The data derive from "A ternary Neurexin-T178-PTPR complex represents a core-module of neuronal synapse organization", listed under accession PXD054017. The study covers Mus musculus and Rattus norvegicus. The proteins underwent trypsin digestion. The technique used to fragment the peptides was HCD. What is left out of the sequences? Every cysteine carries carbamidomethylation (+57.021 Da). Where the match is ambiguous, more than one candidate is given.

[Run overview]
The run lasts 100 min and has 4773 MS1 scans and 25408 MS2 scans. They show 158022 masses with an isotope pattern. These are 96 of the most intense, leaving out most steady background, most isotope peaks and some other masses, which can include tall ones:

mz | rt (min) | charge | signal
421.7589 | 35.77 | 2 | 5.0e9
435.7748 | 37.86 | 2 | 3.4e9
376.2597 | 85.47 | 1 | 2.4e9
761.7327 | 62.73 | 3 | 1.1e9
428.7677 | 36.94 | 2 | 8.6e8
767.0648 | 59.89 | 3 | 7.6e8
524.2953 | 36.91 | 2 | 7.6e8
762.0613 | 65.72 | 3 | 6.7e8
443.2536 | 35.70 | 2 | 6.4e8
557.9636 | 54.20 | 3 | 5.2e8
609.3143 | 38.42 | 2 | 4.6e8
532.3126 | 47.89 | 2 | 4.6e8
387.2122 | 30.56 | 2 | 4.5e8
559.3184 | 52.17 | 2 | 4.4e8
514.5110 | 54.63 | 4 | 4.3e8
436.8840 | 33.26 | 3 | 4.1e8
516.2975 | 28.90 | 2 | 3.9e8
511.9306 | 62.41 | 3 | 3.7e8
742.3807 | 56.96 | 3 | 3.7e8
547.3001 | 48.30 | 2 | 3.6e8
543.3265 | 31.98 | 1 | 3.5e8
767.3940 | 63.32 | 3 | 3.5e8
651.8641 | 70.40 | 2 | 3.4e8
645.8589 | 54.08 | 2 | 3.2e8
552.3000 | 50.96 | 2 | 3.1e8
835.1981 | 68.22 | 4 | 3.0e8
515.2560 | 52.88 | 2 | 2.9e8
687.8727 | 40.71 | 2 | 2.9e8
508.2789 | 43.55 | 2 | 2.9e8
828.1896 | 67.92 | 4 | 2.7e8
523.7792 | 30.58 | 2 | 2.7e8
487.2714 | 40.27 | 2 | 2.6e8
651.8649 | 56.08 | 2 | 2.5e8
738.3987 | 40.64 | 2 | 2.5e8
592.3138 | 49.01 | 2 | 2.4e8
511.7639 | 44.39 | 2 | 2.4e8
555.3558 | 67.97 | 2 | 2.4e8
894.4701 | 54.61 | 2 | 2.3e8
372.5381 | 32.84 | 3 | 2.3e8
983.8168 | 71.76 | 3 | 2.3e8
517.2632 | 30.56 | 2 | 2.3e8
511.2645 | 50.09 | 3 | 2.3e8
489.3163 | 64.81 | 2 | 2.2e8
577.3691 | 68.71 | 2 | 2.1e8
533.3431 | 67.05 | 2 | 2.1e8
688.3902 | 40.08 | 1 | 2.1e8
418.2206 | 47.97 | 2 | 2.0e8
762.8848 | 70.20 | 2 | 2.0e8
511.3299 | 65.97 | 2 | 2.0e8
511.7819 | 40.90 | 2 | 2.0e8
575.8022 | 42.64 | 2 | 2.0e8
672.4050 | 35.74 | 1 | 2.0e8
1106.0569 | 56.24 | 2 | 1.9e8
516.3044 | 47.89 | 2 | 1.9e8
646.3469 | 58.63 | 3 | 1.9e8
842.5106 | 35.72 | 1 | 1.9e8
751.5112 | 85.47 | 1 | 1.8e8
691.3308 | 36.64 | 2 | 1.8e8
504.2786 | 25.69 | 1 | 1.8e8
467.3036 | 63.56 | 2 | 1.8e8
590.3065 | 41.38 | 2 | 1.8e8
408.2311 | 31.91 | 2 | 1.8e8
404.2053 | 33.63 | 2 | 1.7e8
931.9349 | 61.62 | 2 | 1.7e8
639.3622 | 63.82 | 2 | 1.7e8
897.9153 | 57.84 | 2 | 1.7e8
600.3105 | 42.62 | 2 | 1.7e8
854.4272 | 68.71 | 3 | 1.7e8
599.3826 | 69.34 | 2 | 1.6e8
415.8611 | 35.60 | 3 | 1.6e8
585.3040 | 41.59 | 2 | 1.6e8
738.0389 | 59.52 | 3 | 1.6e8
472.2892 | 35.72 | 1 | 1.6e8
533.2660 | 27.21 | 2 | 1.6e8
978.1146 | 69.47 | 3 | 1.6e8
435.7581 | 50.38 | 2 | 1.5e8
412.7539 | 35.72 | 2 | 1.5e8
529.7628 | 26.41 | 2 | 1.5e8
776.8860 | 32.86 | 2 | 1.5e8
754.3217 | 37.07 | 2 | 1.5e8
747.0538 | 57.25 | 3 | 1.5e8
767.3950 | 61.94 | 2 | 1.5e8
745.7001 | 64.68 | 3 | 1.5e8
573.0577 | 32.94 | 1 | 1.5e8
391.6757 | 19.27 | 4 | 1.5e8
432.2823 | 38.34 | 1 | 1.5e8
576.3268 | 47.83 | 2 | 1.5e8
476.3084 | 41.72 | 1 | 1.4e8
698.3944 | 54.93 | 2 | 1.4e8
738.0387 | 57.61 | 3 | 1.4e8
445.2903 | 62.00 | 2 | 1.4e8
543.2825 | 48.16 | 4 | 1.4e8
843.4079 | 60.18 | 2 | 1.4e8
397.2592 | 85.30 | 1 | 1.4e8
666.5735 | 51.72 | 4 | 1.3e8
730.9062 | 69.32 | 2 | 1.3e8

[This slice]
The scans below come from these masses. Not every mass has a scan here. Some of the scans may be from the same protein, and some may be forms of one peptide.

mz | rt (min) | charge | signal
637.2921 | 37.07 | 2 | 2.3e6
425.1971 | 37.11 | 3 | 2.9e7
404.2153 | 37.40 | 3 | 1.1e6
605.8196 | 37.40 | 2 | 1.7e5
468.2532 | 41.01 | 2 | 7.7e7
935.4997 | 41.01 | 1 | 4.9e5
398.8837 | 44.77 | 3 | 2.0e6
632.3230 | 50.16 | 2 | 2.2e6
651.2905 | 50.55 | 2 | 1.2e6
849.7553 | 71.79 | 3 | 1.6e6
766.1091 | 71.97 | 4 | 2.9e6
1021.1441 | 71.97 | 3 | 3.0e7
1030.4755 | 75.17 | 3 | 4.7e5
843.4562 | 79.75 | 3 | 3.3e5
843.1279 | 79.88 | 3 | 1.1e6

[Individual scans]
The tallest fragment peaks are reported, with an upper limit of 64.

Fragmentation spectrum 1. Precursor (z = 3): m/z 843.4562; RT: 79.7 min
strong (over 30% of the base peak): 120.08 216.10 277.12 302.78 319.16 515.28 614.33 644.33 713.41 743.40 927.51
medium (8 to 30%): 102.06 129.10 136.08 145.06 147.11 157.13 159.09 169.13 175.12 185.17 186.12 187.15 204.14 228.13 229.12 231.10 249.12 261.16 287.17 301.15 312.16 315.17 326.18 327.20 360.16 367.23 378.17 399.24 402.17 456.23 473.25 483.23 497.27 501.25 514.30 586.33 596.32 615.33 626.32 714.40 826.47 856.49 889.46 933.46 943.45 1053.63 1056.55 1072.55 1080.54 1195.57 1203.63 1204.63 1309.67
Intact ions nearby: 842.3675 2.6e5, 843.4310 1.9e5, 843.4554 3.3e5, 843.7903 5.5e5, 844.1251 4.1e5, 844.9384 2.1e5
Sequence: SGAVWLVINLGSGAFEALVEPVN[Deamidated]GK - very high
Marked peaks: y5 = 515.28, imm(F) = 120.08, y3 = 319.16, y6 = 644.33, y7 = 743.40, b3 = 216.10, b6 = 614.33, int. FE = 277.12, b7 = 713.41, y2 = 204.14, y8 = 856.49, b4 = 315.17, y6-H2O = 626.32, b5 = 501.25, int. FE-CO = 249.12, b6-H2O = 596.32, int. IN = 228.13, y1-H2O = 129.10, int. PVN[Deamidated] = 312.16, y10 = 1056.55, int. VWL = 399.24, imm(W) = 159.09, y1 = 147.11, int. VE = 229.12, int. VEP = 326.18, b2 = 145.06, a4 = 287.17, y2-H2O = 186.12, b5-H2O = 483.23, imm(E) = 102.06, y11 isotope = 1204.63, int. VIN = 327.20, y11 = 1203.63, a5 = 473.25, y3-H2O = 301.15

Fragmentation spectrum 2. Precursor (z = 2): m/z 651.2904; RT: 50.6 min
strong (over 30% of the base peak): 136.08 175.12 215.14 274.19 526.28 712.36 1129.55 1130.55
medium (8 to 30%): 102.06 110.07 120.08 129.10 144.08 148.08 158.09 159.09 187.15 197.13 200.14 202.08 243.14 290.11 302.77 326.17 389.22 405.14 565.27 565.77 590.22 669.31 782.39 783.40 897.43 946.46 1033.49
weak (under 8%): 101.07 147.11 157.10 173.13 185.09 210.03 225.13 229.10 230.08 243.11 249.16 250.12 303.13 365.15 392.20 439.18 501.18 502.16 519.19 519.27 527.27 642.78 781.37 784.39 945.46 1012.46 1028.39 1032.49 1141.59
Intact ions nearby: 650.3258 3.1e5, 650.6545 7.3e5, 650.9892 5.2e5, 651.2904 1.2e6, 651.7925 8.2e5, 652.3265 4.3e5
Sequence: [Formyl]-FNDNAWHDVR - high
Marked peaks: y2 = 274.19, y1 = 175.12, y4 = 526.28, y5 = 712.36, imm(F) = 120.08, imm(H) = 110.07, y6 = 783.40, int. ND-CO = 202.08, y3 = 389.22, b5 = 590.22, b2 = 290.11, a1 = 148.08, imm(W) = 159.09, y7 = 897.43, b3 = 405.14, y1-NH3 = 158.09, y6++ = 392.20, b4 = 519.19, precursor-NH3++ = 642.78, int. ND = 230.08, int. WHD = 439.18, y8 = 1012.46, b4-H2O = 501.18, b8 = 1028.39, b4-NH3 = 502.16

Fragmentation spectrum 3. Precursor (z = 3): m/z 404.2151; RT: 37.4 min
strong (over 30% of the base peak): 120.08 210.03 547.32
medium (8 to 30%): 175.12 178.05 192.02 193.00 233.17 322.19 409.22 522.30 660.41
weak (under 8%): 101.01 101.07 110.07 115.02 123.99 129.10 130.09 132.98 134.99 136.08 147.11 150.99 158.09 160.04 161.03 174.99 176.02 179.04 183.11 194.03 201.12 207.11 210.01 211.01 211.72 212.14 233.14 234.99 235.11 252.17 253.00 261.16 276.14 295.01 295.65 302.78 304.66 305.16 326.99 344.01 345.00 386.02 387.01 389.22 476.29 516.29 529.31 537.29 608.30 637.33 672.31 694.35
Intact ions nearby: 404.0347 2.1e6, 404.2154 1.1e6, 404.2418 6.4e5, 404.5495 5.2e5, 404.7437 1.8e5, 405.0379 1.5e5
Sequence: M[Oxidation]KLQGDLSFR - very high
Marked peaks: imm(F) = 120.08, y3 = 409.22, y1 = 175.12, y4 = 522.30, y2 = 322.19, y6 = 694.35, y1-NH3 = 158.09, y2-NH3 = 305.16, y5 = 637.33, b2-CH4SO = 212.14, imm(Q) = 101.07, b3 = 389.22, b2 = 276.14, b6-NH3 = 672.31

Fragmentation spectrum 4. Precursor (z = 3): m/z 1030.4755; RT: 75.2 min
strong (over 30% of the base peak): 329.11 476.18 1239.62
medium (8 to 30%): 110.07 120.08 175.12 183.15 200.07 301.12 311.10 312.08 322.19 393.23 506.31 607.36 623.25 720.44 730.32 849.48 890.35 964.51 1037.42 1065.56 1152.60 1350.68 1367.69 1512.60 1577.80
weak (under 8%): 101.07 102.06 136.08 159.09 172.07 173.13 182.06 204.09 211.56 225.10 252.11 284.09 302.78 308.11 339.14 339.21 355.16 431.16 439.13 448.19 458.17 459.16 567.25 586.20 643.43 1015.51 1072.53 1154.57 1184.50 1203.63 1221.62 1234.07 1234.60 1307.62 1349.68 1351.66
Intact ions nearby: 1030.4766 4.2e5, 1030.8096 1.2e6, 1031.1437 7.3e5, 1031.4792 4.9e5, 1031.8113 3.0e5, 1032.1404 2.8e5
Sequence: [Formyl]-GNEFFCYDLSHNPIQSSTDEITLAFR - high
Marked peaks: b3 = 329.11, b4 = 476.18, y11 = 1239.62, b3-NH3 = 312.08, b2 = 200.07, y9 = 1065.56, y5 = 607.36, y12 = 1367.69, y8 = 964.51, y7 = 849.48, y10 = 1152.60, y1 = 175.12, y6 = 720.44, y3 = 393.23, a3 = 301.12, imm(F) = 120.08, b5 = 623.25, b3-H2O = 311.10, y2 = 322.19, b12 = 1512.60, imm(H) = 110.07, y14 = 1577.80, y4 = 506.31, imm(Y) = 136.08, imm(E) = 102.06, y19++ = 1072.53, int. HN = 252.11, int. SH = 225.10, y12-H2O = 1349.68, y22++ = 1307.62, a4 = 448.19, int. FC = 308.11, b4-NH3 = 459.16, imm(Q) = 101.07, b4-H2O = 458.17, int. FCYD = 586.20, y21++ = 1234.07, b2-H2O = 182.06, int. SHN = 339.14, a2 = 172.07, int. CYD = 439.13, y11-H2O = 1221.62

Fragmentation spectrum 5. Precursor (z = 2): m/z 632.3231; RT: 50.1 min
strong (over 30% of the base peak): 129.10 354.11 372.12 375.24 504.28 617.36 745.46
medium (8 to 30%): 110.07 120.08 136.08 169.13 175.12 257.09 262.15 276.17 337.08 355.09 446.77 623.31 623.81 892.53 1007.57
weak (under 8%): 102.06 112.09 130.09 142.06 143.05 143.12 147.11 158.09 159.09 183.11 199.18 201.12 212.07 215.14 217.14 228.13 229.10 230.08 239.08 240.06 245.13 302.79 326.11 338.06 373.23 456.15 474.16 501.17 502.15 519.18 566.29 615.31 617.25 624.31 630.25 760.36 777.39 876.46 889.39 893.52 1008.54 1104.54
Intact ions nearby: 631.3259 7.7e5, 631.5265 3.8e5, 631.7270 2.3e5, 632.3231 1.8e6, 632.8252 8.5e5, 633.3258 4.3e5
Sequence: [Formyl]-NNDFKLELSR - moderate
Marked peaks: y5 = 617.36, y4 = 504.28, y6 = 745.46, b3 = 372.12, b3-H2O = 354.11, y3 = 375.24, y7 = 892.53, y1 = 175.12, imm(F) = 120.08, precursor-NH3++ = 623.81, y2 = 262.15, b2 = 257.09, y7++ = 446.77, precursor-H2O++ = 623.31, y8 = 1007.57, b3-NH3 = 355.09, int. FK = 276.17, b2-H2O = 239.08, y2-NH3 = 245.13, int. LS = 201.12, y6++ = 373.23, b4-NH3 = 502.15, b2-NH3 = 240.06, b6 = 760.36, int. ND = 230.08, imm(E) = 102.06, b5-NH3 = 630.25, y1-NH3 = 158.09, b4 = 519.18, int. LS-H2O = 183.11, imm(R-NH3) = 112.09, b1 = 143.05, b4-H2O = 501.17, a2 = 229.10

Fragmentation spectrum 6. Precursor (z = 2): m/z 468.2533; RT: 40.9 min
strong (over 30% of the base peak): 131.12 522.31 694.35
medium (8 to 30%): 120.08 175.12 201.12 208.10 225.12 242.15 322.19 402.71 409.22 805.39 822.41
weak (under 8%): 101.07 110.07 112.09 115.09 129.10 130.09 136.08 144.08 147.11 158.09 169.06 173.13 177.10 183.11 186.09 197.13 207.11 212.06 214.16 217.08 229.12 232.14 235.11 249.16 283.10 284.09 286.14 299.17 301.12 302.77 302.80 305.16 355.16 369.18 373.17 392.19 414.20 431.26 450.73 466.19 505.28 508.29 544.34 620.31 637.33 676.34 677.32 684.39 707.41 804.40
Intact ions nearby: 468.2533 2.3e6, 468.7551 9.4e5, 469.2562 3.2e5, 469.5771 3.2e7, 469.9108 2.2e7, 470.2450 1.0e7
Compared with scan 3, the neutral mass is about 275.13 Da lighter. Recurring here: scan 3's y1, y2, y3, y4, y5 and y6.
Sequence: LQGDLSFR - very high
Marked peaks: y6 = 694.35, y4 = 522.31, y7-NH3 = 805.39, y7-H2O++ = 402.71, y3 = 409.22, y7 = 822.41, b2 = 242.15, y1 = 175.12, b2-NH3 = 225.12, y2 = 322.19, imm(F) = 120.08, int. LS = 201.12, y5 = 637.33, y2-NH3 = 305.16, y1-NH3 = 158.09, y3-NH3 = 392.19, int. LS-CO = 173.13, y6-NH3 = 677.32, y4-NH3 = 505.28, int. SF-CO = 207.11, b3 = 299.17, int. GDLS = 373.17, int. QG = 186.09, y7-H2O = 804.40, a2 = 214.16, int. SF = 235.11, y6-H2O = 676.34, int. GDL = 286.14, imm(Q) = 101.07, b4 = 414.20, imm(R-NH3) = 112.09, int. LS-H2O = 183.11, int. QGD = 301.12, int. DL = 229.12, y5-NH3 = 620.31

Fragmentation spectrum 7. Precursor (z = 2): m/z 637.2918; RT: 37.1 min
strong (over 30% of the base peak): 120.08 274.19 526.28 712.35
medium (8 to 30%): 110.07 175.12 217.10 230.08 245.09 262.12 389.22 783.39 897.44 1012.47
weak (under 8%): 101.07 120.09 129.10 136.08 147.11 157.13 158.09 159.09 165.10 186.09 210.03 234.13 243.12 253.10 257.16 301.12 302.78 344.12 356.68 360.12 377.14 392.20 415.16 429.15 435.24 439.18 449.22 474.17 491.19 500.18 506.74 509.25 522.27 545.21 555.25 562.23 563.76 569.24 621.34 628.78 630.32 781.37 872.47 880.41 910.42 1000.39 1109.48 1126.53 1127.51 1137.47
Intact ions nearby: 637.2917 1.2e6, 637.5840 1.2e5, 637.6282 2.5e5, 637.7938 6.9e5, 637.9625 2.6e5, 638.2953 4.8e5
Relative to scan 2, the neutral mass is about 28.00 Da lighter. Recurring here: that scan's y2, y3, y4, y5, y6, y6++, y7 and y8. Shifted by that mass: scan 2's b2 to 262.12, b3 to 377.14, b4 to 491.19, b5 to 562.23, b8 to 1000.39.
Sequence: FNDNAWHDVR - very high
Marked peaks: y2 = 274.19, imm(F) = 120.08, y4 = 526.28, y5 = 712.35, y1 = 175.12, y8 = 1012.47, y6 = 783.39, y7 = 897.44, y3 = 389.22, b2 = 262.12, imm(H) = 110.07, b2-NH3 = 245.09, int. ND = 230.08, b3 = 377.14, precursor-NH3++ = 628.78, b8 = 1000.39, b5 = 562.23, imm(W) = 159.09, y1-NH3 = 158.09, y9 = 1126.53, y9++ = 563.76, b5-NH3 = 545.21, int. WHD = 439.18, a2 = 234.13, int. HD = 253.10, y5++ = 356.68, y8++ = 506.74, int. NDNA = 415.16, y9-NH3++ = 555.25, b4-NH3 = 474.17, b3-NH3 = 360.12, int. NDN = 344.12, int. DNA = 301.12, int. NA = 186.09, y7++ = 449.22, y2-NH3 = 257.16, y7-NH3 = 880.41, y4-NH3 = 509.25, b4 = 491.19, y6++ = 392.20, y9-NH3 = 1109.48

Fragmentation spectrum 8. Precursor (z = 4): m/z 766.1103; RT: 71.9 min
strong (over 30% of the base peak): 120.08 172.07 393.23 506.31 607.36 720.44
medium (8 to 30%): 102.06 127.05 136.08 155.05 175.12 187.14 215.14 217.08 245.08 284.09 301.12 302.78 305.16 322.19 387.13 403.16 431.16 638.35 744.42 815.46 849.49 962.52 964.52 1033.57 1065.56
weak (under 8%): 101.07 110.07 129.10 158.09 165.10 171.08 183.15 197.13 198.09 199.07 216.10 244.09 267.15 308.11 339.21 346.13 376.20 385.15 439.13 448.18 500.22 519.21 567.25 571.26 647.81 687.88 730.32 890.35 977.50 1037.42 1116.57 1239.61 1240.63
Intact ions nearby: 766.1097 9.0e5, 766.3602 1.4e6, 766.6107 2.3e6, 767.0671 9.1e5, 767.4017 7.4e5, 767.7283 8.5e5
Against scan 4, the neutral mass is about 27.99 Da lighter. The peaks in common include scan 4's y2, y3, y4, y5, y6, y7, y8 and y9. Shifted by that mass: scan 4's b2 to 172.07, b3 to 301.12, b4 to 448.18.
Sequence: GNEFFCYDLSHNPIQSSTDEITLAFR - very high
Marked peaks: y5 = 607.36, y3 = 393.23, y4 = 506.31, imm(F) = 120.08, y6 = 720.44, b2 = 172.07, b3 = 301.12, y1 = 175.12, y8 = 964.52, y2 = 322.19, y7 = 849.49, int. IT-CO = 187.14, b3-NH3 = 284.09, int. IT = 215.14, b2-NH3 = 155.05, imm(Y) = 136.08, int. DE = 245.08, b4-NH3 = 431.16, imm(E) = 102.06, y9 = 1065.56, y2-NH3 = 305.16, int. TD = 217.08, imm(Q) = 101.07, y3-NH3 = 376.20, b4 = 448.18, imm(H) = 110.07, int. TDE = 346.13, int. QS = 216.10, int. FC = 308.11, int. IT-H2O = 197.13, int. PIQ = 339.21, y1-NH3 = 158.09, int. NE = 244.09, int. TD-H2O = 199.07, int. QS-H2O = 198.09, int. CYD = 439.13

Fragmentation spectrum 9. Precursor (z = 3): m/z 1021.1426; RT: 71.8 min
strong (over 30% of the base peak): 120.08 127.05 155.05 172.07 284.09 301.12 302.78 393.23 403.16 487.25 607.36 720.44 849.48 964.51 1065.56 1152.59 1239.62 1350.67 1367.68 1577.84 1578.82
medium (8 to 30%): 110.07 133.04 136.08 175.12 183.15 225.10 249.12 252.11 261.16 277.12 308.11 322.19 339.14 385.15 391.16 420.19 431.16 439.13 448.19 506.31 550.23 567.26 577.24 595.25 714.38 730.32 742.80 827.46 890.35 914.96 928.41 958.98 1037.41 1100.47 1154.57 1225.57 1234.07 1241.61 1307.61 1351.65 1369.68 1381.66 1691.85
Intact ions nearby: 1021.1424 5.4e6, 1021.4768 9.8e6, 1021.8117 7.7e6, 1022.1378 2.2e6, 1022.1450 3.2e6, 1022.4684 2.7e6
Same neutral mass as scan 8, in a different charge state and at about the same time. Shared peaks include that scan's y2, y3, y4, y5, y6, y7, y8 and y9.
Sequence: GNEFFCYDLSHNPIQSSTDEITLAFR - very high
Marked peaks: b3 = 301.12, b2 = 172.07, y11 = 1239.62, y7 = 849.48, y12 = 1367.68, y5 = 607.36, y8 = 964.51, y9 = 1065.56, y10 = 1152.59, y14 = 1577.84, imm(F) = 120.08, b3-NH3 = 284.09, b2-NH3 = 155.05, y6 = 720.44, y12-NH3 = 1350.67, y3 = 393.23, y1 = 175.12, b4-NH3 = 431.16, b4 = 448.19, a5 = 567.26, y21++ = 1234.07, int. HN = 252.11, imm(Y) = 136.08, y2 = 322.19, a4 = 420.19, y4 = 506.31, y22++ = 1307.61, int. EF = 277.12, int. CYD = 439.13, imm(H) = 110.07, b5 = 595.25, y21-NH3++ = 1225.57, int. SHN = 339.14, int. SH = 225.10, b5-H2O = 577.24, y15 = 1691.85, b12++ = 742.80, int. FC = 308.11, imm(C(cam)) = 133.04, int. EF-CO = 249.12, y16++ = 914.96, int. NEF = 391.16

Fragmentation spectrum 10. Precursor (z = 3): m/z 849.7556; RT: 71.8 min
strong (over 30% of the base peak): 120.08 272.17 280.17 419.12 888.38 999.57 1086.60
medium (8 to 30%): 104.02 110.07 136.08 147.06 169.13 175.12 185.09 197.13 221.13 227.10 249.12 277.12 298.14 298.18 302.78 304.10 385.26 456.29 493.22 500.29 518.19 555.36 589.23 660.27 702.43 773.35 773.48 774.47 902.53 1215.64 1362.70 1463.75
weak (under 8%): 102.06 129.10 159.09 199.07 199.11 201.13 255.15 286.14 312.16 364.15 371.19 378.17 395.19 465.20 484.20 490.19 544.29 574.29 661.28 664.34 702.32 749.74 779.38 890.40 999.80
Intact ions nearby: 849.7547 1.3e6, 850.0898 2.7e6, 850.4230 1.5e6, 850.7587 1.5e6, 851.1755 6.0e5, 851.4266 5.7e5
Sequence: CE[Methyl]DVAALDPVTFESPEAFVALPR - high
Marked peaks: y9 = 999.57, y10 = 1086.60, imm(F) = 120.08, b3 = 419.12, y2 = 272.17, int. PVT-H2O = 280.17, b8 = 888.38, y11 = 1215.64, y4 = 456.29, int. PV-CO = 169.13, b6 = 660.27, int. TF-CO = 221.13, int. TF = 249.12, y6 = 702.43, y5 = 555.36, y3 = 385.26, b4 = 518.19, int. PV = 197.13, b5 = 589.23, y1 = 175.12, int. PVT = 298.18, b2 = 304.10, y13 = 1463.75, y9++ = 500.29, int. PEA = 298.14, int. FE = 277.12, int. PE = 227.10, b7 = 773.35, int. SP = 185.09, int. PE-CO = 199.11, int. TFE = 378.17, imm(E) = 102.06, int. DVA = 286.14, int. VT = 201.13, int. AALD = 371.19, int. DPV = 312.16, y2-NH3 = 255.15, int. TFES = 465.20, int. FES = 364.15, int. PVTFE = 574.29

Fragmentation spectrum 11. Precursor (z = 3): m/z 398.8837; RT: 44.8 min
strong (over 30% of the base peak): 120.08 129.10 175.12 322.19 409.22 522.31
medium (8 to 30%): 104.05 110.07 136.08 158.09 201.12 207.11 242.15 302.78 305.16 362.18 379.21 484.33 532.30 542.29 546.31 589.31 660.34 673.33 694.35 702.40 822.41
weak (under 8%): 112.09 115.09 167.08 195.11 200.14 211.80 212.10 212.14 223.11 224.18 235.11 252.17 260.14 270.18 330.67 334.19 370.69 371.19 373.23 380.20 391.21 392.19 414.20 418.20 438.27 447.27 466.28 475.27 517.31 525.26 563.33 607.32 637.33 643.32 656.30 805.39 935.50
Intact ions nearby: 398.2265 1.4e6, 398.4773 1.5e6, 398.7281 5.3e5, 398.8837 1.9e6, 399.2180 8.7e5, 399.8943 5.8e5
Relative to scan 3, the neutral mass is about 15.99 Da lighter. Shared peaks include that scan's y1, y2, y3, y4, y5 and y6. Moved by the same mass: scan 3's b2 to 260.14, b3 to 373.23.
Sequence: MKLQGDLSFR - very high
Marked peaks: y3 = 409.22, y1 = 175.12, y4 = 522.31, imm(F) = 120.08, y2 = 322.19, imm(M) = 104.05, y6 = 694.35, int. SF-CO = 207.11, int. LS = 201.12, y7 = 822.41, b6 = 673.33, y1-NH3 = 158.09, y2-NH3 = 305.16, y9++ = 532.30, int. LQ = 242.15, y8 = 935.50, y7-NH3 = 805.39, y5 = 637.33, int. SF = 235.11, b6-NH3 = 656.30, b3 = 373.23, b2 = 260.14, y3-NH3 = 392.19, int. LQGD = 414.20, imm(R-NH3) = 112.09, y3-H2O = 391.21

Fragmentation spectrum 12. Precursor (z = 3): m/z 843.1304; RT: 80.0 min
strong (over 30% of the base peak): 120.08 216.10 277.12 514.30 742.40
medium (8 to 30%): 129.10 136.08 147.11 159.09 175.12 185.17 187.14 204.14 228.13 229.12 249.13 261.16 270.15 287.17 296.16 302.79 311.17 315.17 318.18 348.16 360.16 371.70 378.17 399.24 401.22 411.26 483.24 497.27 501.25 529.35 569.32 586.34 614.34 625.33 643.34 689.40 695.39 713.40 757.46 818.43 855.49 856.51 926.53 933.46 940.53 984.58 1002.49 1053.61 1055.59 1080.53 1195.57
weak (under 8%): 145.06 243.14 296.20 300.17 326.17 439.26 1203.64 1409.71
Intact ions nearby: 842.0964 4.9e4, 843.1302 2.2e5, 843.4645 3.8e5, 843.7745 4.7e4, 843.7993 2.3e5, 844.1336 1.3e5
Relative to scan 1, the neutral mass is about 0.98 Da lighter. Shared peaks include scan 1's b2, b3, b4, b5, b6, b7, y1 and y2. Moved by the same mass: scan 1's y3 to 318.18, y5 to 514.30, y6 to 643.34, y7 to 742.40, y8 to 855.49.
Sequence: SGAVWLVINLGSGAFEALVEPVNGK - very high
Marked peaks: y5 = 514.30, y7 = 742.40, imm(F) = 120.08, b3 = 216.10, int. FE = 277.12, y6 = 643.34, b7 = 713.40, b6 = 614.34, y8 = 855.49, y3 = 318.18, y6-H2O = 625.33, b5 = 501.25, y1-H2O = 129.10, y9 = 926.53, int. FE-CO = 249.13, y2 = 204.14, b4 = 315.17, y10 = 1055.59, y5-NH3 = 497.27, a4 = 287.17, int. PVN = 311.17, int. IN = 228.13, b10 = 1053.61, a6 = 586.34, int. VWL = 399.24, b5-H2O = 483.24, b9 = 940.53, int. VE = 229.12, int. AFE = 348.16, y1 = 147.11, b7-H2O = 695.39, imm(W) = 159.09, b2 = 145.06, int. VEP = 326.17, int. WL = 300.17

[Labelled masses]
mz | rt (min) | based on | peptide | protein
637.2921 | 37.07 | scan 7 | FNDNAWHDVR | Nrxn2
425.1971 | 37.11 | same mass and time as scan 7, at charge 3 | FNDNAWHDVR | Nrxn2
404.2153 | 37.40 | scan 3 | M[Oxidation]KLQGDLSFR | Nrxn2
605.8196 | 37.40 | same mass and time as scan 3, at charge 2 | M[Oxidation]KLQGDLSFR | Nrxn2
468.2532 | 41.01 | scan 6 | LQGDLSFR | Nrxn2
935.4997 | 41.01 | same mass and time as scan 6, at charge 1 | LQGDLSFR | Nrxn2
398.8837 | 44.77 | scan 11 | MKLQGDLSFR | Nrxn2
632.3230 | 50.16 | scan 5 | [Formyl]-NNDFKLELSR (uncertain) | Nrxn2, if the peptide is right
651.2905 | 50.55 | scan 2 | [Formyl]-FNDNAWHDVR | Nrxn2
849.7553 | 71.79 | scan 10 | CE[Methyl]DVAALDPVTFESPEAFVALPR | Nrxn2
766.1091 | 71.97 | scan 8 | GNEFFCYDLSHNPIQSSTDEITLAFR | Nrxn2
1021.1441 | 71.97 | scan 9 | GNEFFCYDLSHNPIQSSTDEITLAFR | Nrxn2
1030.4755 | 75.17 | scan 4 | [Formyl]-GNEFFCYDLSHNPIQSSTDEITLAFR | Nrxn2
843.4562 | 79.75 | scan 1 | SGAVWLVINLGSGAFEALVEPVN[Deamidated]GK | Nrxn2
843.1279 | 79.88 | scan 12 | SGAVWLVINLGSGAFEALVEPVNGK | Nrxn2

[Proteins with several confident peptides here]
- Scans 1, 2, 3, 4, 6, 7, 8, 9, 10, 11 and 12: 6 peptides of Neurexin-2 (Nrxn2, Q63374, Rattus norvegicus). These scans cover residues 294-319, 343-377 and 476-508 of its 1715 residues. Scan 5 may belong here too.